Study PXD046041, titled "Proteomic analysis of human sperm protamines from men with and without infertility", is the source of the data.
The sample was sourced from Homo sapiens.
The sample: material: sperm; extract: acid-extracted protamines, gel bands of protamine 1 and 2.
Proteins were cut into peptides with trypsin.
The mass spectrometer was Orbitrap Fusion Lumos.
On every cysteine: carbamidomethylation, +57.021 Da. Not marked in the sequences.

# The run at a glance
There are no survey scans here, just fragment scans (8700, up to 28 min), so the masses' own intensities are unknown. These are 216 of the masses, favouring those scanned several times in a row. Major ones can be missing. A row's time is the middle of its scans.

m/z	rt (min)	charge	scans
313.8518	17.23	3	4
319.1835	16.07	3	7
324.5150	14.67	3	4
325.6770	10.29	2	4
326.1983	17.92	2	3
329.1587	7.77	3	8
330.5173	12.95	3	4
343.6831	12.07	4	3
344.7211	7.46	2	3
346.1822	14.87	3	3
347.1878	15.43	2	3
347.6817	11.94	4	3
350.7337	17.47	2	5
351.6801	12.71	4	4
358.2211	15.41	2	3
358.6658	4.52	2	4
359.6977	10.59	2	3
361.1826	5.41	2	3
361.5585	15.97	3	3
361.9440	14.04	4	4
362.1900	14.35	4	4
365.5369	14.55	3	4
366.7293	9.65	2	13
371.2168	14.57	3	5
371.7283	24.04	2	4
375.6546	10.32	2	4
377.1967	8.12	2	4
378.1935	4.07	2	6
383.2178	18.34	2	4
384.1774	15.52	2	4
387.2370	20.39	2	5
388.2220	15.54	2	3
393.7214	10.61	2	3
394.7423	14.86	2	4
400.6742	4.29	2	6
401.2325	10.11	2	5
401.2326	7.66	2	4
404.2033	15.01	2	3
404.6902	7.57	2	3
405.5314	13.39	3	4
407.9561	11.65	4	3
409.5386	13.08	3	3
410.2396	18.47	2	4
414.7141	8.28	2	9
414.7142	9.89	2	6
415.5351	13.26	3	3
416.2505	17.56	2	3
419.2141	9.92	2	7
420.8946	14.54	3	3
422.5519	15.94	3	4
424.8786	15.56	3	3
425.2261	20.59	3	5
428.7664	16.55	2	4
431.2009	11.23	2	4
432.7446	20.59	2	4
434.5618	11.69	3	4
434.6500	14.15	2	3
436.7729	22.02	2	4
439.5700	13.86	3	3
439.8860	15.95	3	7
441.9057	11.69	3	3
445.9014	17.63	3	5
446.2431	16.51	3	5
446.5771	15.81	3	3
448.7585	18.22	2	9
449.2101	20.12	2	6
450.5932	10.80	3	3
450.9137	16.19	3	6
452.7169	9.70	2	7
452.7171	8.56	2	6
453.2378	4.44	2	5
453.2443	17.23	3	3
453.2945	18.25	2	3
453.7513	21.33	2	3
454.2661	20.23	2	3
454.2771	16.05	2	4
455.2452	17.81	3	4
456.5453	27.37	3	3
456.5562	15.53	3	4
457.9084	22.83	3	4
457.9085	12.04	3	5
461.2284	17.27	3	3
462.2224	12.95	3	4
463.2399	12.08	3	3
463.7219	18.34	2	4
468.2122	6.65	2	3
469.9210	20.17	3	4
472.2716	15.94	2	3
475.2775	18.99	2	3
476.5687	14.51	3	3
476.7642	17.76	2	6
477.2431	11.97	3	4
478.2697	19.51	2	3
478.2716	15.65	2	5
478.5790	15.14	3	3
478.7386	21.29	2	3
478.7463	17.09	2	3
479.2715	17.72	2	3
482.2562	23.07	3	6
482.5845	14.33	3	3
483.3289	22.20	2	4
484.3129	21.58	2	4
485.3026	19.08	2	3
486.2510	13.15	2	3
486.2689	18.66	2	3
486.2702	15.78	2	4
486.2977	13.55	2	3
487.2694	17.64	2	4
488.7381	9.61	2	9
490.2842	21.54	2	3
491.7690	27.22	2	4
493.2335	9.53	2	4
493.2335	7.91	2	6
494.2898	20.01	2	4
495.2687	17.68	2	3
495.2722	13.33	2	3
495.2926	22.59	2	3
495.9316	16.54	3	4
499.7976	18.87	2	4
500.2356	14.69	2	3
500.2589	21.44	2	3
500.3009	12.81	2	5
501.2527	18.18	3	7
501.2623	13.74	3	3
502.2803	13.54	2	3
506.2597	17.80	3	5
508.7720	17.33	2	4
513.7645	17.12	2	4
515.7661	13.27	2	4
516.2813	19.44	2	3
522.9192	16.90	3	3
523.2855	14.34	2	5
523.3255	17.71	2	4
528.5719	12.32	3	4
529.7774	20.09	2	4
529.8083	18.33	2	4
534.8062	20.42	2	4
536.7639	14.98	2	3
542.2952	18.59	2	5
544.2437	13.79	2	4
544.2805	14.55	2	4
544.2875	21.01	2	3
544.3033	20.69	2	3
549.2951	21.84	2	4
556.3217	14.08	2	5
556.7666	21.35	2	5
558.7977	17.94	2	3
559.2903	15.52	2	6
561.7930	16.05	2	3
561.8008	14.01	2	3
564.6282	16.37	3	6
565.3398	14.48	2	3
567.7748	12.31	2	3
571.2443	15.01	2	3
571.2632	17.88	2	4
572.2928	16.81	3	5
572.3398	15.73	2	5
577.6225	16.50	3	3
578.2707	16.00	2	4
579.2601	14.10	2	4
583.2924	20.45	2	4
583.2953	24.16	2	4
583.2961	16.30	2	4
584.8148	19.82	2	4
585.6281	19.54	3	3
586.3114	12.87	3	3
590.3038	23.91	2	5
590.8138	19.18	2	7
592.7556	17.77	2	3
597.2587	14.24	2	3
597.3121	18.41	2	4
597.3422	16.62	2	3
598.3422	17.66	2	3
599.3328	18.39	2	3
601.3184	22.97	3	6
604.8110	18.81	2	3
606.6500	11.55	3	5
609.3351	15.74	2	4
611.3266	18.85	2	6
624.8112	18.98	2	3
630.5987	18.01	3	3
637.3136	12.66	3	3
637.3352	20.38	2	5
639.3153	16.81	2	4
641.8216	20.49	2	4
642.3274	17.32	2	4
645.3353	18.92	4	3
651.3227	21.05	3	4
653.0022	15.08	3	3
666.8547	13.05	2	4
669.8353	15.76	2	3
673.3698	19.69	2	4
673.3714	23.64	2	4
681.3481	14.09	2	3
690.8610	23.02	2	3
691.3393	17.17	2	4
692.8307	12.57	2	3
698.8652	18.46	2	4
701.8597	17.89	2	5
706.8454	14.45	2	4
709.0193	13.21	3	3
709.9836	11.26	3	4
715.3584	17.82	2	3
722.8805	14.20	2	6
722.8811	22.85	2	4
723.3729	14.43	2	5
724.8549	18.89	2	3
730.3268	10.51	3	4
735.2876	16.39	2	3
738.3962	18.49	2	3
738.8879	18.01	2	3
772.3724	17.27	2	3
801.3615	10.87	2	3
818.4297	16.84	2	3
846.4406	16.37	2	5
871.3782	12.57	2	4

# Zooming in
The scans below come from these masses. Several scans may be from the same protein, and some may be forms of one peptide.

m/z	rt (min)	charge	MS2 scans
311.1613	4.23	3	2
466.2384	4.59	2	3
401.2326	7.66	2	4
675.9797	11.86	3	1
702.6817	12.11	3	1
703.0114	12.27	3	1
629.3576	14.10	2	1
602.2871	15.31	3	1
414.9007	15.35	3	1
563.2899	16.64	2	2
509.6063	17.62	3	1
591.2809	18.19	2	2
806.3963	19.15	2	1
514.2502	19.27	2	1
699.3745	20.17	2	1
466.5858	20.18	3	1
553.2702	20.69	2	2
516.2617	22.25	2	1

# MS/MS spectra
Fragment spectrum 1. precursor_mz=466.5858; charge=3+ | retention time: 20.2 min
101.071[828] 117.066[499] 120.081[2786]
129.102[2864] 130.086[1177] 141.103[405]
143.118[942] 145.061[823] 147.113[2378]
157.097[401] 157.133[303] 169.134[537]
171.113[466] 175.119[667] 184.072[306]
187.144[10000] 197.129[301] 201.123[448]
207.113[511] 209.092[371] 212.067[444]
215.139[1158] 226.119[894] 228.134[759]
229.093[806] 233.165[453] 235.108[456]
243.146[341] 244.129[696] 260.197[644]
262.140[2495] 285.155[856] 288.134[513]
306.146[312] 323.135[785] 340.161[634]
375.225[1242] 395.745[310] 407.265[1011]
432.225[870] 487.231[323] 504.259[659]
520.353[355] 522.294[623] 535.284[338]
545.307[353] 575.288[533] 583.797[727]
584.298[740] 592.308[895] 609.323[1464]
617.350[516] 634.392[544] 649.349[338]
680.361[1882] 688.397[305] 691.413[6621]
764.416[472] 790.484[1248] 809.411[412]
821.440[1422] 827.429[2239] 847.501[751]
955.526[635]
Rank 1: TLNNKFASFIDK
Est. probability: 0.99
Protein: Keratin, type II cytoskeletal 2 epidermal (KRT2, P35908) (or a close relative), a common contaminant
Assigned peaks:
101.071[828][none] 117.066[499][none] 120.081[2786][imm F]
129.102[2864][y1-H2O+] 130.086[1177][y1-NH3+] 141.103[405][none]
143.118[942][none] 145.061[823][none] 147.113[2378][y1+]
157.097[401][none] 157.133[303][none] 169.134[537][none]
171.113[466][none] 175.119[667][none] 184.072[306][none]
187.144[10000][a2+] 197.129[301][b2-H2O+] 201.123[448][none]
207.113[511][int SF-CO] 209.092[371][none] 212.067[444][none]
215.139[1158][b2+] 226.119[894][none] 228.134[759][int LN]
229.093[806][int NN] 233.165[453][none] 235.108[456][int SF]
243.146[341][int NK] 244.129[696][y2-H2O+] 260.197[644][none]
262.140[2495][y2+] 285.155[856][none] 288.134[513][int FAS-H2O]
306.146[312][int FAS] 323.135[785][none] 340.161[634][none]
375.225[1242][y3+] 395.745[310][none] 407.265[1011][none]
432.225[870][none] 487.231[323][none] 504.259[659][int NNKF]
520.353[355][none] 522.294[623][y4+] 535.284[338][y9++]
545.307[353][none] 575.288[533][none] 583.797[727][y10-NH3++]
584.298[740][y10-NH3++ 13C] 592.308[895][y10++] 609.323[1464][y5+]
617.350[516][none] 634.392[544][none] 649.349[338][none]
680.361[1882][y6+] 688.397[305][none] 691.413[6621][none]
764.416[472][none] 790.484[1248][none] 809.411[412][none]
821.440[1422][none] 827.429[2239][y7+] 847.501[751][none]
955.526[635][y8+]

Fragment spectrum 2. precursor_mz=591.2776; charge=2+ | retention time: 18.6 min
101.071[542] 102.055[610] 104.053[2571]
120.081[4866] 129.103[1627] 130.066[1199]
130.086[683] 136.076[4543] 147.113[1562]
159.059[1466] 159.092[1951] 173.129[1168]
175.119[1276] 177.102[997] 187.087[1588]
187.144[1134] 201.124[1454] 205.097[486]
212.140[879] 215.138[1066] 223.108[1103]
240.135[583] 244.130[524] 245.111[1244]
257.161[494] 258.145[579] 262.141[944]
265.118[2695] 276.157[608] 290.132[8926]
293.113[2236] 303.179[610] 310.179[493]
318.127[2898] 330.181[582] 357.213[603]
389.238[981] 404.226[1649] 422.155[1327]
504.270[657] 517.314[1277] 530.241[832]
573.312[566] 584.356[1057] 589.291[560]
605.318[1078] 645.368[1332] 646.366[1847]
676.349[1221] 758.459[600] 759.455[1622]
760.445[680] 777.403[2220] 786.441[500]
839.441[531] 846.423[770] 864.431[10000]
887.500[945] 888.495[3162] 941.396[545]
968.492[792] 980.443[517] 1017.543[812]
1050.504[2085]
Rank 1: MWSTATDLEK
Est. probability: 0.99
Protein: High mobility group protein B4 (HMGB4, Q8WW32)
Assigned peaks:
101.071[542][none] 102.055[610][imm E] 104.053[2571][imm M]
120.081[4866][none] 129.103[1627][y1-H2O+] 130.066[1199][none]
130.086[683][y1-NH3+] 136.076[4543][none] 147.113[1562][y1+]
159.059[1466][none] 159.092[1951][imm W] 173.129[1168][none]
175.119[1276][none] 177.102[997][none] 187.087[1588][none]
187.144[1134][none] 201.124[1454][none] 205.097[486][none]
212.140[879][none] 215.138[1066][none] 223.108[1103][none]
240.135[583][none] 244.130[524][none] 245.111[1244][none]
257.161[494][none] 258.145[579][y2-H2O+] 262.141[944][none]
265.118[2695][none] 276.157[608][y2+] 290.132[8926][a2+]
293.113[2236][none] 303.179[610][none] 310.179[493][none]
318.127[2898][b2+] 330.181[582][none] 357.213[603][none]
389.238[981][y3+] 404.226[1649][none] 422.155[1327][none]
504.270[657][y4+] 517.314[1277][none] 530.241[832][none]
573.312[566][none] 584.356[1057][none] 589.291[560][none]
605.318[1078][y5+] 645.368[1332][none] 646.366[1847][none]
676.349[1221][y6+] 758.459[600][none] 759.455[1622][none]
760.445[680][none] 777.403[2220][y7+] 786.441[500][none]
839.441[531][none] 846.423[770][y8-H2O+] 864.431[10000][y8+]
887.500[945][none] 888.495[3162][none] 941.396[545][none]
968.492[792][none] 980.443[517][none] 1017.543[812][none]
1050.504[2085][y9+]

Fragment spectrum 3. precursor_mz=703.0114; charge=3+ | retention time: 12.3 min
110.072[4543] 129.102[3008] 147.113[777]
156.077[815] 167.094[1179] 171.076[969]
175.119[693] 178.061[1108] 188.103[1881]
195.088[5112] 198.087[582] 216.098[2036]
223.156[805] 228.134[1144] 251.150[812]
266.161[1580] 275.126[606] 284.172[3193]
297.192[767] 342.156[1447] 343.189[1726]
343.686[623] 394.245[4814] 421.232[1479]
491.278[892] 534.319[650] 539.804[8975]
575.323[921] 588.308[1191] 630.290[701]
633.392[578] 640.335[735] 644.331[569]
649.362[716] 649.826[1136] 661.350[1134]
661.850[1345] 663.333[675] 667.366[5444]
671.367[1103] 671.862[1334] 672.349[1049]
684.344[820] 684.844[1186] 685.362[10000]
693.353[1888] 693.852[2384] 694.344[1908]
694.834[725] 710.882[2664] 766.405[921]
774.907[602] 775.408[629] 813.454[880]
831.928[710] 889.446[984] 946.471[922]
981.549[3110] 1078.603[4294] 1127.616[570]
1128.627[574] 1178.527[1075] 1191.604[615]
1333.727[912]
Rank 1: NTNN(+0.98)NQSPSAPPAKPPSTQR
Est. probability: 0.75
Could also be: NTNNN(+0.98)QSPSAPPAKPPSTQR [0.10]; NTNNNQ(+0.98)SPSAPPAKPPSTQR [0.05]; NTN(+0.98)NNQSPSAPPAKPPSTQR [0.05]
Protein: A-kinase anchor protein 4 (AKAP4, Q5JQC9)
Assigned peaks for the first candidate:
110.072[4543][none] 129.102[3008][none] 147.113[777][none]
156.077[815][none] 167.094[1179][none] 171.076[969][none]
175.119[693][y1+] 178.061[1108][none] 188.103[1881][a2+]
195.088[5112][none] 198.087[582][b2-H2O+] 216.098[2036][b2+]
223.156[805][none] 228.134[1144][none] 251.150[812][none]
266.161[1580][none] 275.126[606][none] 284.172[3193][none]
297.192[767][int PAK] 342.156[1447][none] 343.189[1726][y6++]
343.686[623][none] 394.245[4814][int PPAK] 421.232[1479][none]
491.278[892][y9++] 534.319[650][none] 539.804[8975][y10++]
575.323[921][y11++] 588.308[1191][y5+] 630.290[701][none]
633.392[578][none] 640.335[735][none] 644.331[569][none]
649.362[716][none] 649.826[1136][none] 661.350[1134][none]
661.850[1345][none] 663.333[675][none] 667.366[5444][y13++]
671.367[1103][none] 671.862[1334][none] 672.349[1049][none]
684.344[820][none] 684.844[1186][none] 685.362[10000][y6+]
693.353[1888][none] 693.852[2384][none] 694.344[1908][none]
694.834[725][none] 710.882[2664][y14++] 766.405[921][y15-NH3++]
774.907[602][y15++] 775.408[629][y15++ 13C] 813.454[880][y7+]
831.928[710][y16++] 889.446[984][y17++] 946.471[922][y18++]
981.549[3110][y9+] 1078.603[4294][y10+] 1127.616[570][none]
1128.627[574][none] 1178.527[1075][none] 1191.604[615][none]
1333.727[912][y13+]

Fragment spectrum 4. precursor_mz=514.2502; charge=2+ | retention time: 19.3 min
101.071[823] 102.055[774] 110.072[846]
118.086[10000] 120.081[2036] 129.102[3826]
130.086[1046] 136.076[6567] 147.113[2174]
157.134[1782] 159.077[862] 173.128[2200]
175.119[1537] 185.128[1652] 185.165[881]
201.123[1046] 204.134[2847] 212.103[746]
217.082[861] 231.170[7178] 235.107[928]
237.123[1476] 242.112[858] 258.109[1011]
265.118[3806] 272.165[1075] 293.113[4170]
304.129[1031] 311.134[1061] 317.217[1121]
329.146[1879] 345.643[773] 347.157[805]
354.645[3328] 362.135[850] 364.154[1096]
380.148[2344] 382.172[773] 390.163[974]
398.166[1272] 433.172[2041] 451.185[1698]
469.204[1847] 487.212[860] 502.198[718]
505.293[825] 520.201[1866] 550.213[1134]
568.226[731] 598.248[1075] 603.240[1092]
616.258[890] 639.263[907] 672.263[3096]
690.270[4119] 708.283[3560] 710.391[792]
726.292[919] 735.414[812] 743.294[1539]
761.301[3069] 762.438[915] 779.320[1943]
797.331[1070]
Rank 1: YESSTASALV
Est. probability: 0.99
Protein: Small ribosomal subunit protein uS15 (RPS13, P62277)
Assigned peaks:
101.071[823][none] 102.055[774][imm E] 110.072[846][none]
118.086[10000][y1+] 120.081[2036][none] 129.102[3826][none]
130.086[1046][none] 136.076[6567][imm Y] 147.113[2174][none]
157.134[1782][none] 159.077[862][none] 173.128[2200][none]
175.119[1537][none] 185.128[1652][none] 185.165[881][none]
201.123[1046][none] 204.134[2847][none] 212.103[746][none]
217.082[861][none] 231.170[7178][y2+] 235.107[928][none]
237.123[1476][none] 242.112[858][none] 258.109[1011][none]
265.118[3806][a2+] 272.165[1075][none] 293.113[4170][b2+]
304.129[1031][none] 311.134[1061][none] 317.217[1121][none]
329.146[1879][none] 345.643[773][none] 347.157[805][int SSTA]
354.645[3328][none] 362.135[850][b3-H2O+] 364.154[1096][none]
380.148[2344][b3+] 382.172[773][none] 390.163[974][none]
398.166[1272][none] 433.172[2041][none] 451.185[1698][none]
469.204[1847][none] 487.212[860][none] 502.198[718][none]
505.293[825][none] 520.201[1866][none] 550.213[1134][b5-H2O+]
568.226[731][b5+] 598.248[1075][none] 603.240[1092][none]
616.258[890][none] 639.263[907][b6+] 672.263[3096][none]
690.270[4119][none] 708.283[3560][b7-H2O+] 710.391[792][none]
726.292[919][b7+] 735.414[812][none] 743.294[1539][none]
761.301[3069][none] 762.438[915][none] 779.320[1943][b8-H2O+]
797.331[1070][b8+]

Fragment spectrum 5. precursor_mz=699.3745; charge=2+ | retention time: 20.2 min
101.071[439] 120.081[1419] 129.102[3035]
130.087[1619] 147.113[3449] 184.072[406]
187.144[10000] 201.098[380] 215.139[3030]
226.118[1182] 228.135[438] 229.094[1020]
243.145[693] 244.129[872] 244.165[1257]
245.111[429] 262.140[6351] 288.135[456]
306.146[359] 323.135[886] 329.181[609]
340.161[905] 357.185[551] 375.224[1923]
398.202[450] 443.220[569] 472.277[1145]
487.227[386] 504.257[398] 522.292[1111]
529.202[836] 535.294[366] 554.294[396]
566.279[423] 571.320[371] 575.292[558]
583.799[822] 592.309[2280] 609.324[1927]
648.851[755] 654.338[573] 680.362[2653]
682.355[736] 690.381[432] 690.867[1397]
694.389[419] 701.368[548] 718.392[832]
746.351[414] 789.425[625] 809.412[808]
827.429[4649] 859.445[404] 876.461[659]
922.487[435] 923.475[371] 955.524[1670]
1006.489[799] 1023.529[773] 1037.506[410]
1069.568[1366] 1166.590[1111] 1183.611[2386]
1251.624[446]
The same neutral mass as scan 1, in a different charge state and at about the same time. Recurring here: scan 1's y2+, y3+, y4+, y5+, y6+, y7+, y8+ and y10++.
Rank 1: TLNNKFASFIDK
Est. probability: 0.99
Protein: Keratin, type II cytoskeletal 2 epidermal (KRT2, P35908) (or a close relative), a common contaminant
Assigned peaks:
101.071[439][none] 120.081[1419][imm F] 129.102[3035][y1-H2O+]
130.087[1619][y1-NH3+] 147.113[3449][y1+] 184.072[406][none]
187.144[10000][a2+] 201.098[380][int NN-CO] 215.139[3030][b2+]
226.118[1182][none] 228.135[438][int LN] 229.094[1020][int NN]
243.145[693][int NK] 244.129[872][y2-H2O+] 244.165[1257][none]
245.111[429][y2-NH3+] 262.140[6351][y2+] 288.135[456][int FAS-H2O]
306.146[359][int FAS] 323.135[886][none] 329.181[609][b3+]
340.161[905][none] 357.185[551][int NNK] 375.224[1923][y3+]
398.202[450][none] 443.220[569][b4+] 472.277[1145][none]
487.227[386][none] 504.257[398][int NNKF] 522.292[1111][y4+]
529.202[836][none] 535.294[366][none] 554.294[396][b5-NH3+]
566.279[423][none] 571.320[371][b5+] 575.292[558][none]
583.799[822][y10-NH3++] 592.309[2280][y10++] 609.324[1927][y5+]
648.851[755][y11++] 654.338[573][none] 680.362[2653][y6+]
682.355[736][none] 690.381[432][none] 690.867[1397][p-NH3++]
694.389[419][none] 701.368[548][b6-NH3+] 718.392[832][b6+]
746.351[414][none] 789.425[625][b7+] 809.412[808][y7-H2O+]
827.429[4649][y7+] 859.445[404][none] 876.461[659][b8+]
922.487[435][none] 923.475[371][none] 955.524[1670][y8+]
1006.489[799][none] 1023.529[773][b9+] 1037.506[410][none]
1069.568[1366][y9+] 1166.590[1111][y10-NH3+] 1183.611[2386][y10+]
1251.624[446][none]

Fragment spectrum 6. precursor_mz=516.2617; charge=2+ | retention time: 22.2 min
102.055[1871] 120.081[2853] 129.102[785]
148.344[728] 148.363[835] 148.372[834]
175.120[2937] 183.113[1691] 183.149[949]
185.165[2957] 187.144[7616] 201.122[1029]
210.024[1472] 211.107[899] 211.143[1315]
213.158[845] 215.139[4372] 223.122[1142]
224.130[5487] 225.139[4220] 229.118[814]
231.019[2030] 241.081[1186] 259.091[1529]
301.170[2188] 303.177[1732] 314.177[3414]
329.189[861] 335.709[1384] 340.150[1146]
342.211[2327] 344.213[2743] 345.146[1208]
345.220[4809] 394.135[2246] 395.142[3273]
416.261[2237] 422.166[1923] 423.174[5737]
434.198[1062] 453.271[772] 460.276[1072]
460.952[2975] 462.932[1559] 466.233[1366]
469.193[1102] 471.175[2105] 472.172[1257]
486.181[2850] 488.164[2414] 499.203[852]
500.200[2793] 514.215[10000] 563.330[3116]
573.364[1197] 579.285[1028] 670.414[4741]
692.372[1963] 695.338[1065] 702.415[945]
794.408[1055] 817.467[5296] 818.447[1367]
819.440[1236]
Rank 1: (-17.03)-QVEEFLQR
Est. probability: 0.90
Protein: Serine/threonine-protein kinase Nek1 (NEK1, Q96PY6)
Assigned peaks:
102.055[1871][imm E] 120.081[2853][imm F] 129.102[785][none]
148.344[728][none] 148.363[835][none] 148.372[834][none]
175.120[2937][y1+] 183.113[1691][a2+] 183.149[949][none]
185.165[2957][none] 187.144[7616][none] 201.122[1029][none]
210.024[1472][none] 211.107[899][b2+] 211.143[1315][none]
213.158[845][none] 215.139[4372][none] 223.122[1142][none]
224.130[5487][none] 225.139[4220][none] 229.118[814][none]
231.019[2030][none] 241.081[1186][none] 259.091[1529][none]
301.170[2188][none] 303.177[1732][y2+] 314.177[3414][none]
329.189[861][none] 335.709[1384][none] 340.150[1146][b3+]
342.211[2327][none] 344.213[2743][none] 345.146[1208][none]
345.220[4809][none] 394.135[2246][none] 395.142[3273][none]
416.261[2237][y3+] 422.166[1923][none] 423.174[5737][none]
434.198[1062][none] 453.271[772][none] 460.276[1072][none]
460.952[2975][none] 462.932[1559][none] 466.233[1366][none]
469.193[1102][b4+] 471.175[2105][none] 472.172[1257][none]
486.181[2850][none] 488.164[2414][none] 499.203[852][none]
500.200[2793][none] 514.215[10000][none] 563.330[3116][y4+]
573.364[1197][none] 579.285[1028][none] 670.414[4741][none]
692.372[1963][y5+] 695.338[1065][none] 702.415[945][none]
794.408[1055][none] 817.467[5296][none] 818.447[1367][none]
819.440[1236][none]

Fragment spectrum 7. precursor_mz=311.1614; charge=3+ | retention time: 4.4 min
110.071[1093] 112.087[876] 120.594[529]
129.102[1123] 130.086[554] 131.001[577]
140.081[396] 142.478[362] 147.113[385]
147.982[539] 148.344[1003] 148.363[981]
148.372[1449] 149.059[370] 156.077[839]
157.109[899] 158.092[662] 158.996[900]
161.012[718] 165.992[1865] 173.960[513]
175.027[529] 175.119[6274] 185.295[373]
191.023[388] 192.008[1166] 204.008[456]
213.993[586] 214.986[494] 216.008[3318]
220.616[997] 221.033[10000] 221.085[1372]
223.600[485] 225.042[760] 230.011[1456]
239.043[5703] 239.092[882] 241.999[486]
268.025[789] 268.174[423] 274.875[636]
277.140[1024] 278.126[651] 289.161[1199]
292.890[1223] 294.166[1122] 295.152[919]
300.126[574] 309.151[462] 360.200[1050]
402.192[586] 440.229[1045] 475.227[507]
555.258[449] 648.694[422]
Rank 1: KRGDDANR
Est. probability: 0.99
Protein: Spermatid nuclear transition protein 1 (TNP1, P09430)
Assigned peaks:
110.071[1093][none] 112.087[876][imm R-NH3] 120.594[529][none]
129.102[1123][none] 130.086[554][none] 131.001[577][none]
140.081[396][none] 142.478[362][none] 147.113[385][none]
147.982[539][none] 148.344[1003][none] 148.363[981][none]
148.372[1449][none] 149.059[370][none] 156.077[839][none]
157.109[899][y1-H2O+] 158.092[662][y1-NH3+] 158.996[900][none]
161.012[718][none] 165.992[1865][none] 173.960[513][none]
175.027[529][none] 175.119[6274][y1+] 185.295[373][none]
191.023[388][none] 192.008[1166][none] 204.008[456][none]
213.993[586][none] 214.986[494][none] 216.008[3318][none]
220.616[997][b4-NH3++] 221.033[10000][none] 221.085[1372][none]
223.600[485][none] 225.042[760][none] 230.011[1456][none]
239.043[5703][none] 239.092[882][none] 241.999[486][none]
268.025[789][none] 268.174[423][b2-NH3+] 274.875[636][none]
277.140[1024][none] 278.126[651][none] 289.161[1199][y2+]
292.890[1223][none] 294.166[1122][none] 295.152[919][none]
300.126[574][none] 309.151[462][none] 360.200[1050][y3+]
402.192[586][y7++] 440.229[1045][b4-NH3+] 475.227[507][y4+]
555.258[449][b5-NH3+] 648.694[422][none]

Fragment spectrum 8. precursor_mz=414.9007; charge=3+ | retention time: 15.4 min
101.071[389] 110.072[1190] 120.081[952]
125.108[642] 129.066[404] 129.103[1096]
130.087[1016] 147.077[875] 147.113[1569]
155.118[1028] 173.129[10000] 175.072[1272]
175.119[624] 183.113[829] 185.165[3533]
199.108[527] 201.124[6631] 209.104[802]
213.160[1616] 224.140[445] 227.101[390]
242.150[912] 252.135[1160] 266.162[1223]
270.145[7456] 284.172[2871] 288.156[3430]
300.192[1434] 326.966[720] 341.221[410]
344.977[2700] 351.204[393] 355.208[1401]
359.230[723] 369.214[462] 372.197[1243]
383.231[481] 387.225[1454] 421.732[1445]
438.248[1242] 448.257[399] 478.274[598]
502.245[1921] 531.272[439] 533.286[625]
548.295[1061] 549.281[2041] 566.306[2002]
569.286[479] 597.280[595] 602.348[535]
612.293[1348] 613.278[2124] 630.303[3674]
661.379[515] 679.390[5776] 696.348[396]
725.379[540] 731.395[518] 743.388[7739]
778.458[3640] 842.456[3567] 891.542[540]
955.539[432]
Rank 1: LSSLVIQM(+15.99)AHK
Est. probability: 0.99
Protein: A-kinase anchor protein 4 (AKAP4, Q5JQC9)
Assigned peaks:
101.071[389][imm Q] 110.072[1190][imm H] 120.081[952][none]
125.108[642][none] 129.066[404][none] 129.103[1096][y1-H2O+]
130.087[1016][y1-NH3+] 147.077[875][int SS-CO] 147.113[1569][y1+]
155.118[1028][none] 173.129[10000][a2+] 175.072[1272][int SS]
175.119[624][none] 183.113[829][b2-H2O+] 185.165[3533][int LV-CO]
199.108[527][none] 201.124[6631][b2+] 209.104[802][int AH]
213.160[1616][int LV] 224.140[445][none] 227.101[390][none]
242.150[912][int IQ] 252.135[1160][none] 266.162[1223][y2-H2O+]
270.145[7456][b3-H2O+] 284.172[2871][y2+] 288.156[3430][b3+]
300.192[1434][int SLV] 326.966[720][none] 341.221[410][int VIQ]
344.977[2700][none] 351.204[393][none] 355.208[1401][y3+]
359.230[723][none] 369.214[462][none] 372.197[1243][y6++]
383.231[481][b4-H2O+] 387.225[1454][int SSLV] 421.732[1445][y7++]
438.248[1242][y4-CH4SO+] 448.257[399][none] 478.274[598][y8++]
502.245[1921][y4+] 531.272[439][none] 533.286[625][none]
548.295[1061][none] 549.281[2041][none] 566.306[2002][y5-CH4SO+]
569.286[479][none] 597.280[595][none] 602.348[535][none]
612.293[1348][none] 613.278[2124][y5-NH3+] 630.303[3674][y5+]
661.379[515][none] 679.390[5776][y6-CH4SO+] 696.348[396][none]
725.379[540][none] 731.395[518][none] 743.388[7739][y6+]
778.458[3640][y7-CH4SO+] 842.456[3567][y7+] 891.542[540][y8-CH4SO+]
955.539[432][y8+]

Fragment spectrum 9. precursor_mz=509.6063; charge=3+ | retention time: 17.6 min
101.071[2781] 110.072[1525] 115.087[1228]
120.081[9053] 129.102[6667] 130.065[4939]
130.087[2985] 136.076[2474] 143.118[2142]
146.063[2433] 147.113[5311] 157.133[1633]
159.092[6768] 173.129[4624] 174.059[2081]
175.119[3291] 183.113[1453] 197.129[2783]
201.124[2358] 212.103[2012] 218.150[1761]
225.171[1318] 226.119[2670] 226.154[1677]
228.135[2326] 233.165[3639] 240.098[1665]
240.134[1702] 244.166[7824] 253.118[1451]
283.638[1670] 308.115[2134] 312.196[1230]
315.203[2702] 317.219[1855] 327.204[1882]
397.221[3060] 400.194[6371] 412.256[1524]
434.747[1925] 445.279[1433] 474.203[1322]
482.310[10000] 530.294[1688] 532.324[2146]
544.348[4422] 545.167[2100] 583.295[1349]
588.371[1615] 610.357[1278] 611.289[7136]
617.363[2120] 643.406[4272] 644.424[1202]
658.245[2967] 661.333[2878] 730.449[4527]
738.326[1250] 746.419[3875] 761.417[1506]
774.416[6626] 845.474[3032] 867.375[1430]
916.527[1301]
Rank 1: RENPNWSVVQVAK
Est. probability: 0.99
Protein: High mobility group protein B4 (HMGB4, Q8WW32)
Assigned peaks:
101.071[2781][imm Q] 110.072[1525][none] 115.087[1228][none]
120.081[9053][none] 129.102[6667][y1-H2O+] 130.065[4939][none]
130.087[2985][y1-NH3+] 136.076[2474][none] 143.118[2142][none]
146.063[2433][none] 147.113[5311][y1+] 157.133[1633][none]
159.092[6768][imm W] 173.129[4624][none] 174.059[2081][none]
175.119[3291][none] 183.113[1453][none] 197.129[2783][none]
201.124[2358][y2-NH3+] 212.103[2012][none] 218.150[1761][y2+]
225.171[1318][none] 226.119[2670][none] 226.154[1677][none]
228.135[2326][none] 233.165[3639][none] 240.098[1665][none]
240.134[1702][none] 244.166[7824][none] 253.118[1451][none]
283.638[1670][none] 308.115[2134][none] 312.196[1230][none]
315.203[2702][none] 317.219[1855][y3+] 327.204[1882][int VVQ]
397.221[3060][none] 400.194[6371][b3+] 412.256[1524][none]
434.747[1925][none] 445.279[1433][y4+] 474.203[1322][none]
482.310[10000][none] 530.294[1688][none] 532.324[2146][none]
544.348[4422][y5+] 545.167[2100][none] 583.295[1349][a5+]
588.371[1615][none] 610.357[1278][none] 611.289[7136][b5+]
617.363[2120][none] 643.406[4272][y6+] 644.424[1202][none]
658.245[2967][none] 661.333[2878][none] 730.449[4527][y7+]
738.326[1250][none] 746.419[3875][none] 761.417[1506][none]
774.416[6626][none] 845.474[3032][none] 867.375[1430][b7-NH3+]
916.527[1301][y8+]

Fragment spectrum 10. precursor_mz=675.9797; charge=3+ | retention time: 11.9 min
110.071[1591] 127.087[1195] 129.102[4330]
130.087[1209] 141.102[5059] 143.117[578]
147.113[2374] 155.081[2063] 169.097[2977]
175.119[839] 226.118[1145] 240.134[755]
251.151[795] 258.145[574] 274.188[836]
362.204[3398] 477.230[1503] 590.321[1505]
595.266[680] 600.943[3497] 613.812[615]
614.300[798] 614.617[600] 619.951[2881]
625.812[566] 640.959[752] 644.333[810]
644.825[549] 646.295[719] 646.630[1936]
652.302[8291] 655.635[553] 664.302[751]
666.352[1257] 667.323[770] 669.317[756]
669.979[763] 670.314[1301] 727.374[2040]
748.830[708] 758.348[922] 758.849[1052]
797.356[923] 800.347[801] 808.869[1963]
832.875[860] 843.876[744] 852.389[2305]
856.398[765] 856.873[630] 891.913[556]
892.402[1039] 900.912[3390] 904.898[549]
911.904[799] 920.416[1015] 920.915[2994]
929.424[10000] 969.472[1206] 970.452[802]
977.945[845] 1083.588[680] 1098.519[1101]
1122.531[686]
Rank 1: APGPSTCQ(+0.98)KENQHLDSQK
Est. probability: 0.95
Protein: A-kinase anchor protein 4 (AKAP4, Q5JQC9)
Assigned peaks:
110.071[1591][imm H] 127.087[1195][int PG-CO] 129.102[4330][y1-H2O+]
130.087[1209][y1-NH3+] 141.102[5059][a2+] 143.117[578][none]
147.113[2374][y1+] 155.081[2063][int PG] 169.097[2977][b2+]
175.119[839][none] 226.118[1145][b3+] 240.134[755][none]
251.151[795][int HL] 258.145[574][y2-NH3+] 274.188[836][none]
362.204[3398][y3+] 477.230[1503][y4+] 590.321[1505][none]
595.266[680][none] 600.943[3497][y15+++] 613.812[615][y10++]
614.300[798][none] 614.617[600][none] 619.951[2881][y16+++]
625.812[566][none] 640.959[752][none] 644.333[810][none]
644.825[549][none] 646.295[719][none] 646.630[1936][none]
652.302[8291][y17+++] 655.635[553][none] 664.302[751][none]
666.352[1257][none] 667.323[770][none] 669.317[756][none]
669.979[763][p-H2O+++] 670.314[1301][p-H2O+++ 13C] 727.374[2040][y6+]
748.830[708][none] 758.348[922][y12++] 758.849[1052][y12++ 13C]
797.356[923][none] 800.347[801][none] 808.869[1963][y13++]
832.875[860][b15++] 843.876[744][y14-NH3++] 852.389[2305][y14++]
856.398[765][none] 856.873[630][none] 891.913[556][y15-H2O++]
892.402[1039][y15-NH3++] 900.912[3390][y15++] 904.898[549][none]
911.904[799][none] 920.416[1015][y16-H2O++] 920.915[2994][y16-NH3++]
929.424[10000][y16++] 969.472[1206][y8+] 970.452[802][none]
977.945[845][y17++] 1083.588[680][none] 1098.519[1101][y9+]
1122.531[686][none]

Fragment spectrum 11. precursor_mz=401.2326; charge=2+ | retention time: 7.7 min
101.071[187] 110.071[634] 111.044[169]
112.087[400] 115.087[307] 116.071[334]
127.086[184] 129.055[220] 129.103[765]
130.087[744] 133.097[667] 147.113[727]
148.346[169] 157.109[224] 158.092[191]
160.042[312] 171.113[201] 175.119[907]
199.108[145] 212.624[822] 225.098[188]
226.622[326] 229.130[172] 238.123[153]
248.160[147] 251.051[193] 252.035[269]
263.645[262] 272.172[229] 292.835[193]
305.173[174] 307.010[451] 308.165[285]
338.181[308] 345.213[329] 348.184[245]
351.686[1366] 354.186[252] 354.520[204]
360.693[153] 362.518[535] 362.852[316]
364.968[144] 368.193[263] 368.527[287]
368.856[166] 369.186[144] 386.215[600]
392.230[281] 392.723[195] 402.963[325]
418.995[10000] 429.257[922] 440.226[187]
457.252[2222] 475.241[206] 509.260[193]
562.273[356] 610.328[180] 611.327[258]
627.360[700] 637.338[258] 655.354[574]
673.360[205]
Rank 1: RTQAPTK
Est. probability: 0.95
Protein: Large ribosomal subunit protein eL29 (RPL29, P47914)
Assigned peaks:
101.071[187][imm Q] 110.071[634][none] 111.044[169][none]
112.087[400][imm R-NH3] 115.087[307][none] 116.071[334][none]
127.086[184][none] 129.055[220][none] 129.103[765][y1-H2O+]
130.087[744][y1-NH3+] 133.097[667][none] 147.113[727][y1+]
148.346[169][none] 157.109[224][none] 158.092[191][none]
160.042[312][none] 171.113[201][none] 175.119[907][none]
199.108[145][none] 212.624[822][none] 225.098[188][none]
226.622[326][none] 229.130[172][b4++] 238.123[153][none]
248.160[147][y2+] 251.051[193][none] 252.035[269][none]
263.645[262][none] 272.172[229][none] 292.835[193][none]
305.173[174][none] 307.010[451][none] 308.165[285][none]
338.181[308][none] 345.213[329][y3+] 348.184[245][none]
351.686[1366][none] 354.186[252][none] 354.520[204][none]
360.693[153][none] 362.518[535][none] 362.852[316][none]
364.968[144][none] 368.193[263][none] 368.527[287][none]
368.856[166][none] 369.186[144][b3-NH3+] 386.215[600][b3+]
392.230[281][p-H2O++] 392.723[195][p-NH3++] 402.963[325][none]
418.995[10000][none] 429.257[922][a4+] 440.226[187][b4-NH3+]
457.252[2222][b4+] 475.241[206][none] 509.260[193][none]
562.273[356][none] 610.328[180][none] 611.327[258][none]
627.360[700][a6+] 637.338[258][b6-H2O+] 655.354[574][b6+]
673.360[205][none]

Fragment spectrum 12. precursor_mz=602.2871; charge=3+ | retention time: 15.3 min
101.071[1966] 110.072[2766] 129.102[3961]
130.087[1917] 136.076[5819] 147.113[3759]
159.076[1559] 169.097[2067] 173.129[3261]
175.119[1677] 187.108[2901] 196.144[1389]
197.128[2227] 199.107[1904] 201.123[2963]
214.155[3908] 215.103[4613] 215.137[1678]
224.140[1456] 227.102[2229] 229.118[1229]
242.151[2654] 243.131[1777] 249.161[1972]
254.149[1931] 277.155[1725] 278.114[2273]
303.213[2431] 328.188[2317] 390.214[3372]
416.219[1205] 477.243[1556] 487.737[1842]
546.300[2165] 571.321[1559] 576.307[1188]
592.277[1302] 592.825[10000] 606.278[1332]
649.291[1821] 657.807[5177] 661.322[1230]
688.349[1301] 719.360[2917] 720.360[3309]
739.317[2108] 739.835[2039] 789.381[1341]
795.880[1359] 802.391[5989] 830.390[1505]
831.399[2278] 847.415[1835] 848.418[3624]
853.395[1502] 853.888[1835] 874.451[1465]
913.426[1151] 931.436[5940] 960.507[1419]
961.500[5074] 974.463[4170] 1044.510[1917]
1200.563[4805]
Rank 1: VDLYNPEGQQDQDRK
Est. probability: 0.99
Protein: A-kinase anchor protein 4 (AKAP4, Q5JQC9)
Assigned peaks:
101.071[1966][imm Q] 110.072[2766][none] 129.102[3961][y1-H2O+]
130.087[1917][y1-NH3+] 136.076[5819][imm Y] 147.113[3759][y1+]
159.076[1559][none] 169.097[2067][none] 173.129[3261][none]
175.119[1677][none] 187.108[2901][a2+] 196.144[1389][none]
197.128[2227][none] 199.107[1904][none] 201.123[2963][none]
214.155[3908][none] 215.103[4613][b2+] 215.137[1678][none]
224.140[1456][none] 227.102[2229][none] 229.118[1229][none]
242.151[2654][none] 243.131[1777][none] 249.161[1972][none]
254.149[1931][none] 277.155[1725][none] 278.114[2273][none]
303.213[2431][y2+] 328.188[2317][b3+] 390.214[3372][none]
416.219[1205][none] 477.243[1556][none] 487.737[1842][y8++]
546.300[2165][y4+] 571.321[1559][none] 576.307[1188][none]
592.277[1302][y10-NH3++] 592.825[10000][none] 606.278[1332][none]
649.291[1821][y11-NH3++] 657.807[5177][y11++] 661.322[1230][y5+]
688.349[1301][none] 719.360[2917][none] 720.360[3309][none]
739.317[2108][none] 739.835[2039][none] 789.381[1341][y6+]
795.880[1359][y13++] 802.391[5989][none] 830.390[1505][none]
831.399[2278][none] 847.415[1835][none] 848.418[3624][none]
853.395[1502][y14++] 853.888[1835][none] 874.451[1465][none]
913.426[1151][none] 931.436[5940][none] 960.507[1419][none]
961.500[5074][none] 974.463[4170][y8+] 1044.510[1917][none]
1200.563[4805][y10+]

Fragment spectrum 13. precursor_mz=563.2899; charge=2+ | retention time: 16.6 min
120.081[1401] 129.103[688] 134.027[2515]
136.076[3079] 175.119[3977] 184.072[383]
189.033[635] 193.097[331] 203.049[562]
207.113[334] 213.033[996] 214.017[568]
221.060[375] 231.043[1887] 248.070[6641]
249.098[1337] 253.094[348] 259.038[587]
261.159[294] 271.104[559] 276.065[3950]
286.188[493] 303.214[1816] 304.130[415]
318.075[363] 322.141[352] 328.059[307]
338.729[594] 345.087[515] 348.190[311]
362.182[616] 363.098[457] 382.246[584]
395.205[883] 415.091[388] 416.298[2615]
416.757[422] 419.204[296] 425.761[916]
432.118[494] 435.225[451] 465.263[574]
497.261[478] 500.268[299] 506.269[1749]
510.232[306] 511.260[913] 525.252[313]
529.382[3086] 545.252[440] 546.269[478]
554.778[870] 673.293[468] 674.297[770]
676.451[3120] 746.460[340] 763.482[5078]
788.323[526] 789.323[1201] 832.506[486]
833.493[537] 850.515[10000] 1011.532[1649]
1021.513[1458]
Rank 1: N(+0.98)CSSFLIKR
Est. probability: 0.99
Protein: Large ribosomal subunit protein eL28 (RPL28, P46779)
Assigned peaks:
120.081[1401][imm F] 129.103[688][none] 134.027[2515][none]
136.076[3079][none] 175.119[3977][y1+] 184.072[383][none]
189.033[635][none] 193.097[331][none] 203.049[562][none]
207.113[334][none] 213.033[996][none] 214.017[568][none]
221.060[375][none] 231.043[1887][none] 248.070[6641][a2+]
249.098[1337][none] 253.094[348][none] 259.038[587][b2-NH3+]
261.159[294][int FL] 271.104[559][none] 276.065[3950][b2+]
286.188[493][y2-NH3+] 303.214[1816][y2+] 304.130[415][int SSF-H2O]
318.075[363][none] 322.141[352][int SSF] 328.059[307][none]
338.729[594][y5++] 345.087[515][b3-H2O+] 348.190[311][int SFL]
362.182[616][none] 363.098[457][b3+] 382.246[584][y6++]
395.205[883][none] 415.091[388][none] 416.298[2615][y3+]
416.757[422][y7-H2O++] 419.204[296][none] 425.761[916][y7++]
432.118[494][b4-H2O+] 435.225[451][int SSFL] 465.263[574][none]
497.261[478][y8-NH3++] 500.268[299][none] 506.269[1749][none]
510.232[306][none] 511.260[913][none] 525.252[313][none]
529.382[3086][y4+] 545.252[440][none] 546.269[478][none]
554.778[870][p-NH3++] 673.293[468][none] 674.297[770][none]
676.451[3120][y5+] 746.460[340][y6-NH3+] 763.482[5078][y6+]
788.323[526][none] 789.323[1201][none] 832.506[486][y7-H2O+]
833.493[537][y7-NH3+] 850.515[10000][y7+] 1011.532[1649][none]
1021.513[1458][none]

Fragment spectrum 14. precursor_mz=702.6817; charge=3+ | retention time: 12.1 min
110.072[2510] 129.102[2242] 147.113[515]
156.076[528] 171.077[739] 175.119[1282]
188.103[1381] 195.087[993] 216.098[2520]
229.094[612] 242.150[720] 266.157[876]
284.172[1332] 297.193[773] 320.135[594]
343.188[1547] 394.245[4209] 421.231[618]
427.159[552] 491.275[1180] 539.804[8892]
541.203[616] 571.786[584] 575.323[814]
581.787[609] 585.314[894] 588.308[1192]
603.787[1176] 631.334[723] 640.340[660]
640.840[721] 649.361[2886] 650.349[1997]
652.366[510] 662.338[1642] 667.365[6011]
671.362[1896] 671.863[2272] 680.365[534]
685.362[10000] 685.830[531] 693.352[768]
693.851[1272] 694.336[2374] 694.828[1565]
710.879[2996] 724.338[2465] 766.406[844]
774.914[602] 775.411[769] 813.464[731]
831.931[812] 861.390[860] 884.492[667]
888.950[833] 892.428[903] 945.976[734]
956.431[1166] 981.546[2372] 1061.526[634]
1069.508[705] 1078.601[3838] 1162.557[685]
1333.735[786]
Rank 1: NTNNNQSPSAPPAKPPSTQR
Est. probability: 0.99
Protein: A-kinase anchor protein 4 (AKAP4, Q5JQC9)
Assigned peaks:
110.072[2510][none] 129.102[2242][none] 147.113[515][none]
156.076[528][none] 171.077[739][none] 175.119[1282][y1+]
188.103[1381][a2+] 195.087[993][none] 216.098[2520][b2+]
229.094[612][int NN] 242.150[720][none] 266.157[876][none]
284.172[1332][none] 297.193[773][int PAK] 320.135[594][none]
343.188[1547][y6++] 394.245[4209][int PPAK] 421.231[618][none]
427.159[552][b4-NH3+] 491.275[1180][y9++] 539.804[8892][y10++]
541.203[616][b5-NH3+] 571.786[584][none] 575.323[814][y11++]
581.787[609][none] 585.314[894][none] 588.308[1192][y5+]
603.787[1176][none] 631.334[723][none] 640.340[660][none]
640.840[721][none] 649.361[2886][none] 650.349[1997][none]
652.366[510][none] 662.338[1642][none] 667.365[6011][y13++]
671.362[1896][none] 671.863[2272][none] 680.365[534][none]
685.362[10000][y6+] 685.830[531][none] 693.352[768][none]
693.851[1272][none] 694.336[2374][none] 694.828[1565][none]
710.879[2996][y14++] 724.338[2465][none] 766.406[844][y15-NH3++]
774.914[602][y15++] 775.411[769][y15++ 13C] 813.464[731][y7+]
831.931[812][y16++] 861.390[860][none] 884.492[667][y8+]
888.950[833][y17++] 892.428[903][none] 945.976[734][y18++]
956.431[1166][none] 981.546[2372][y9+] 1061.526[634][none]
1069.508[705][none] 1078.601[3838][y10+] 1162.557[685][none]
1333.735[786][y13+]

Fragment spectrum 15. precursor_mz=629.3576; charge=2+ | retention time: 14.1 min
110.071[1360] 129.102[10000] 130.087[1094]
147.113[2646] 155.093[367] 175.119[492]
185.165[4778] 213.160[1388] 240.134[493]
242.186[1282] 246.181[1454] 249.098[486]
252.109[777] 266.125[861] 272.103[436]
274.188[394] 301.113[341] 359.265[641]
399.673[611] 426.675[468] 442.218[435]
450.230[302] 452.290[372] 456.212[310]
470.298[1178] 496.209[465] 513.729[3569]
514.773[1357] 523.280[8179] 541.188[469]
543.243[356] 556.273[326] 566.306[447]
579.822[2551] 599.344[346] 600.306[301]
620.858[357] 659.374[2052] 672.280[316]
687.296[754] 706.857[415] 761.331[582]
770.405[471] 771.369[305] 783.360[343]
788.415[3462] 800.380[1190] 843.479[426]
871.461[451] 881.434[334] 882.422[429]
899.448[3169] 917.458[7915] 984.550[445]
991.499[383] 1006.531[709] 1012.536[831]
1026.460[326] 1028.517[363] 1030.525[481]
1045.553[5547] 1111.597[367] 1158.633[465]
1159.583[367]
Rank 1: VLKEEGNELVK
Est. probability: 0.99
Protein: Mitochondrial import receptor subunit TOM34 (TOMM34, Q15785)
Assigned peaks:
110.071[1360][none] 129.102[10000][y1-H2O+] 130.087[1094][y1-NH3+]
147.113[2646][y1+] 155.093[367][none] 175.119[492][none]
185.165[4778][a2+] 213.160[1388][b2+] 240.134[493][none]
242.186[1282][int LK] 246.181[1454][y2+] 249.098[486][none]
252.109[777][none] 266.125[861][none] 272.103[436][none]
274.188[394][none] 301.113[341][int EGN] 359.265[641][y3+]
399.673[611][none] 426.675[468][none] 442.218[435][none]
450.230[302][b8++] 452.290[372][b4-H2O+] 456.212[310][none]
470.298[1178][b4+] 496.209[465][none] 513.729[3569][none]
514.773[1357][none] 523.280[8179][y9++] 541.188[469][none]
543.243[356][none] 556.273[326][none] 566.306[447][none]
579.822[2551][y10++] 599.344[346][b5+] 600.306[301][none]
620.858[357][none] 659.374[2052][y6+] 672.280[316][none]
687.296[754][none] 706.857[415][none] 761.331[582][none]
770.405[471][b7+] 771.369[305][none] 783.360[343][none]
788.415[3462][y7+] 800.380[1190][none] 843.479[426][none]
871.461[451][none] 881.434[334][b8-H2O+] 882.422[429][b8-NH3+]
899.448[3169][b8+] 917.458[7915][y8+] 984.550[445][none]
991.499[383][none] 1006.531[709][none] 1012.536[831][b9+]
1026.460[326][none] 1028.517[363][y9-NH3+] 1030.525[481][none]
1045.553[5547][y9+] 1111.597[367][b10+] 1158.633[465][y10+]
1159.583[367][none]

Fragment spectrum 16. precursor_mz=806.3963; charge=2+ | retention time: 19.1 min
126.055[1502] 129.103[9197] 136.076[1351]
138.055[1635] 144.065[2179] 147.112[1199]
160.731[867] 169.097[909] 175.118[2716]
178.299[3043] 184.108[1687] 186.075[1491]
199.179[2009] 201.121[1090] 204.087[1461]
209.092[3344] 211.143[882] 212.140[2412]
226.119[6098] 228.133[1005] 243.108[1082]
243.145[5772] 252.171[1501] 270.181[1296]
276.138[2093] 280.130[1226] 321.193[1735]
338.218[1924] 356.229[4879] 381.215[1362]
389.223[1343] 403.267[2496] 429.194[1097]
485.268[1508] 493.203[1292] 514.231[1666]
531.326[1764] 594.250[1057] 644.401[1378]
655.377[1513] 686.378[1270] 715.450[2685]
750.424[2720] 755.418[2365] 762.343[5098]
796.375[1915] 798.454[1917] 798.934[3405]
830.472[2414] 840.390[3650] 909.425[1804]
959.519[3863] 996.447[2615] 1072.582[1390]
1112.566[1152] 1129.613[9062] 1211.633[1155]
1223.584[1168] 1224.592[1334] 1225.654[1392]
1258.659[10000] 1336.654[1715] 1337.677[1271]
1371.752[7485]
Rank 1: not identified

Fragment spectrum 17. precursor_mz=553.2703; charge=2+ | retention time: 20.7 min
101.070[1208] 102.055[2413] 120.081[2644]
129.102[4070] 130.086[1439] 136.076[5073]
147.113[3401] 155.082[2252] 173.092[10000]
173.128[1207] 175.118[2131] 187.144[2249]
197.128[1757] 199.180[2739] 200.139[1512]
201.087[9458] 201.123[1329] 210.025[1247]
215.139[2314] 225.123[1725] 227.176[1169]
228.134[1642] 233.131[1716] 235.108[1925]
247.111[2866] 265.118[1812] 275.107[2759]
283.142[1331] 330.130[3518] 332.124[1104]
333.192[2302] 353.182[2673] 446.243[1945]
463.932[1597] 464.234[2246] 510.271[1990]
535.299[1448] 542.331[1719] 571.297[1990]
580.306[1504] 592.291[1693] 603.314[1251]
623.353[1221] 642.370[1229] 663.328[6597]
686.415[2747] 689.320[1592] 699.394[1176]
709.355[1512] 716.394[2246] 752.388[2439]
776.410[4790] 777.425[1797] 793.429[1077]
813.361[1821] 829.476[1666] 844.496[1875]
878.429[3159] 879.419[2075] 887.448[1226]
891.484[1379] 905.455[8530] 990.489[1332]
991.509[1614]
Rank 1: AEELAQMWK
Est. probability: 0.99
Protein: Ropporin-1A (ROPN1, Q9HAT0) (or a close relative)
Assigned peaks:
101.070[1208][imm Q] 102.055[2413][imm E] 120.081[2644][none]
129.102[4070][y1-H2O+] 130.086[1439][y1-NH3+] 136.076[5073][none]
147.113[3401][y1+] 155.082[2252][none] 173.092[10000][a2+]
173.128[1207][none] 175.118[2131][none] 187.144[2249][none]
197.128[1757][none] 199.180[2739][none] 200.139[1512][none]
201.087[9458][b2+] 201.123[1329][none] 210.025[1247][none]
215.139[2314][none] 225.123[1725][none] 227.176[1169][none]
228.134[1642][none] 233.131[1716][none] 235.108[1925][none]
247.111[2866][none] 265.118[1812][none] 275.107[2759][none]
283.142[1331][none] 330.130[3518][b3+] 332.124[1104][none]
333.192[2302][y2+] 353.182[2673][none] 446.243[1945][none]
463.932[1597][none] 464.234[2246][y3+] 510.271[1990][none]
535.299[1448][none] 542.331[1719][none] 571.297[1990][none]
580.306[1504][none] 592.291[1693][y4+] 603.314[1251][none]
623.353[1221][none] 642.370[1229][none] 663.328[6597][y5+]
686.415[2747][none] 689.320[1592][none] 699.394[1176][none]
709.355[1512][none] 716.394[2246][none] 752.388[2439][none]
776.410[4790][y6+] 777.425[1797][none] 793.429[1077][none]
813.361[1821][none] 829.476[1666][none] 844.496[1875][none]
878.429[3159][none] 879.419[2075][none] 887.448[1226][y7-H2O+]
891.484[1379][none] 905.455[8530][y7+] 990.489[1332][none]
991.509[1614][none]

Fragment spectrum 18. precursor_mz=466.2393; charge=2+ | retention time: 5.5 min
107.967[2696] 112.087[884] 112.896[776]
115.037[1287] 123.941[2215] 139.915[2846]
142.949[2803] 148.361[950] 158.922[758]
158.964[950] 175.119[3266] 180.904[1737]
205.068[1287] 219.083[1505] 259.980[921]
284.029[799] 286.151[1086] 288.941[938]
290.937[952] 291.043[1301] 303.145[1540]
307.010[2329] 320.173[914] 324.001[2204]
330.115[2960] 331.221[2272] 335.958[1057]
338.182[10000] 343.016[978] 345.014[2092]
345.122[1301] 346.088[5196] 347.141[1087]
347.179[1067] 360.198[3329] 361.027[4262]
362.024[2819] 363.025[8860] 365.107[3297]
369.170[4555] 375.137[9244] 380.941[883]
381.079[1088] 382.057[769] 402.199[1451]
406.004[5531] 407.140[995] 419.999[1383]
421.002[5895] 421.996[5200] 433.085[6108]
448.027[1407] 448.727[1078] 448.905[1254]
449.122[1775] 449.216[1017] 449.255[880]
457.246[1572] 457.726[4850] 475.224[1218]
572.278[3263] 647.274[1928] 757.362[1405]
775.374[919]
The same neutral mass as scan 7, in a different charge state. Shared peaks include that scan's y1+, y3+, y4+ and y7++.
Rank 1: KRGDDANR
Est. probability: 0.90
Protein: Spermatid nuclear transition protein 1 (TNP1, P09430)
Assigned peaks:
107.967[2696][none] 112.087[884][imm R-NH3] 112.896[776][none]
115.037[1287][none] 123.941[2215][none] 139.915[2846][none]
142.949[2803][none] 148.361[950][none] 158.922[758][none]
158.964[950][none] 175.119[3266][y1+] 180.904[1737][none]
205.068[1287][none] 219.083[1505][none] 259.980[921][none]
284.029[799][none] 286.151[1086][none] 288.941[938][none]
290.937[952][none] 291.043[1301][none] 303.145[1540][none]
307.010[2329][none] 320.173[914][none] 324.001[2204][none]
330.115[2960][none] 331.221[2272][none] 335.958[1057][none]
338.182[10000][none] 343.016[978][none] 345.014[2092][none]
345.122[1301][none] 346.088[5196][none] 347.141[1087][none]
347.179[1067][none] 360.198[3329][y3+] 361.027[4262][none]
362.024[2819][none] 363.025[8860][none] 365.107[3297][none]
369.170[4555][none] 375.137[9244][none] 380.941[883][none]
381.079[1088][none] 382.057[769][none] 402.199[1451][y7++]
406.004[5531][none] 407.140[995][none] 419.999[1383][none]
421.002[5895][none] 421.996[5200][none] 433.085[6108][none]
448.027[1407][none] 448.727[1078][none] 448.905[1254][none]
449.122[1775][none] 449.216[1017][none] 449.255[880][none]
457.246[1572][b4+] 457.726[4850][p-NH3++] 475.224[1218][y4+]
572.278[3263][b5+] 647.274[1928][y6+] 757.362[1405][b7+]
775.374[919][none]

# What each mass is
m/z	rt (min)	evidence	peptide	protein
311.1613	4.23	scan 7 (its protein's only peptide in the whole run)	KRGDDANR	TNP1 (rests on one peptide)
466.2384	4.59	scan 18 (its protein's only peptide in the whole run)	KRGDDANR	TNP1 (rests on one peptide)
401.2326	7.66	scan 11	RTQAPTK	RPL29
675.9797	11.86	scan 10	APGPSTCQ(+0.98)KENQHLDSQK	AKAP4
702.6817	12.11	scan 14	NTNNNQSPSAPPAKPPSTQR	AKAP4
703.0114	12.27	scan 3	NTNN(+0.98)NQSPSAPPAKPPSTQR (site uncertain)	AKAP4
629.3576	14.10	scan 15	VLKEEGNELVK	TOMM34
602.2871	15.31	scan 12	VDLYNPEGQQDQDRK	AKAP4
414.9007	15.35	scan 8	LSSLVIQM(+15.99)AHK	AKAP4
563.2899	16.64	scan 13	N(+0.98)CSSFLIKR	RPL28
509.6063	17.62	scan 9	RENPNWSVVQVAK	HMGB4
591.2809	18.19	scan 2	MWSTATDLEK	HMGB4
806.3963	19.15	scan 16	unlabelled	-
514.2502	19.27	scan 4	YESSTASALV	RPS13
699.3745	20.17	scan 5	TLNNKFASFIDK	KRT2 (or a close relative), a contaminant
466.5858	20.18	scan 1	TLNNKFASFIDK	KRT2 (or a close relative), a contaminant
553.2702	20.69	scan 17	AEELAQMWK	ROPN1 (or a close relative)
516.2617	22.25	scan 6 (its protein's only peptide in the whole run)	(-17.03)-QVEEFLQR	NEK1 (rests on one peptide)

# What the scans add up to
- Scans 2 and 9: 2 peptides of High mobility group protein B4 (HMGB4, Q8WW32). These scans cover residues 113-125 and 130-139 of its 186 residues.
- Scans 3, 8, 10, 12 and 14: 4 peptides of A-kinase anchor protein 4 (AKAP4, Q5JQC9). These scans cover residues 26-40, 184-203, 224-234 and 606-623 of its 854 residues.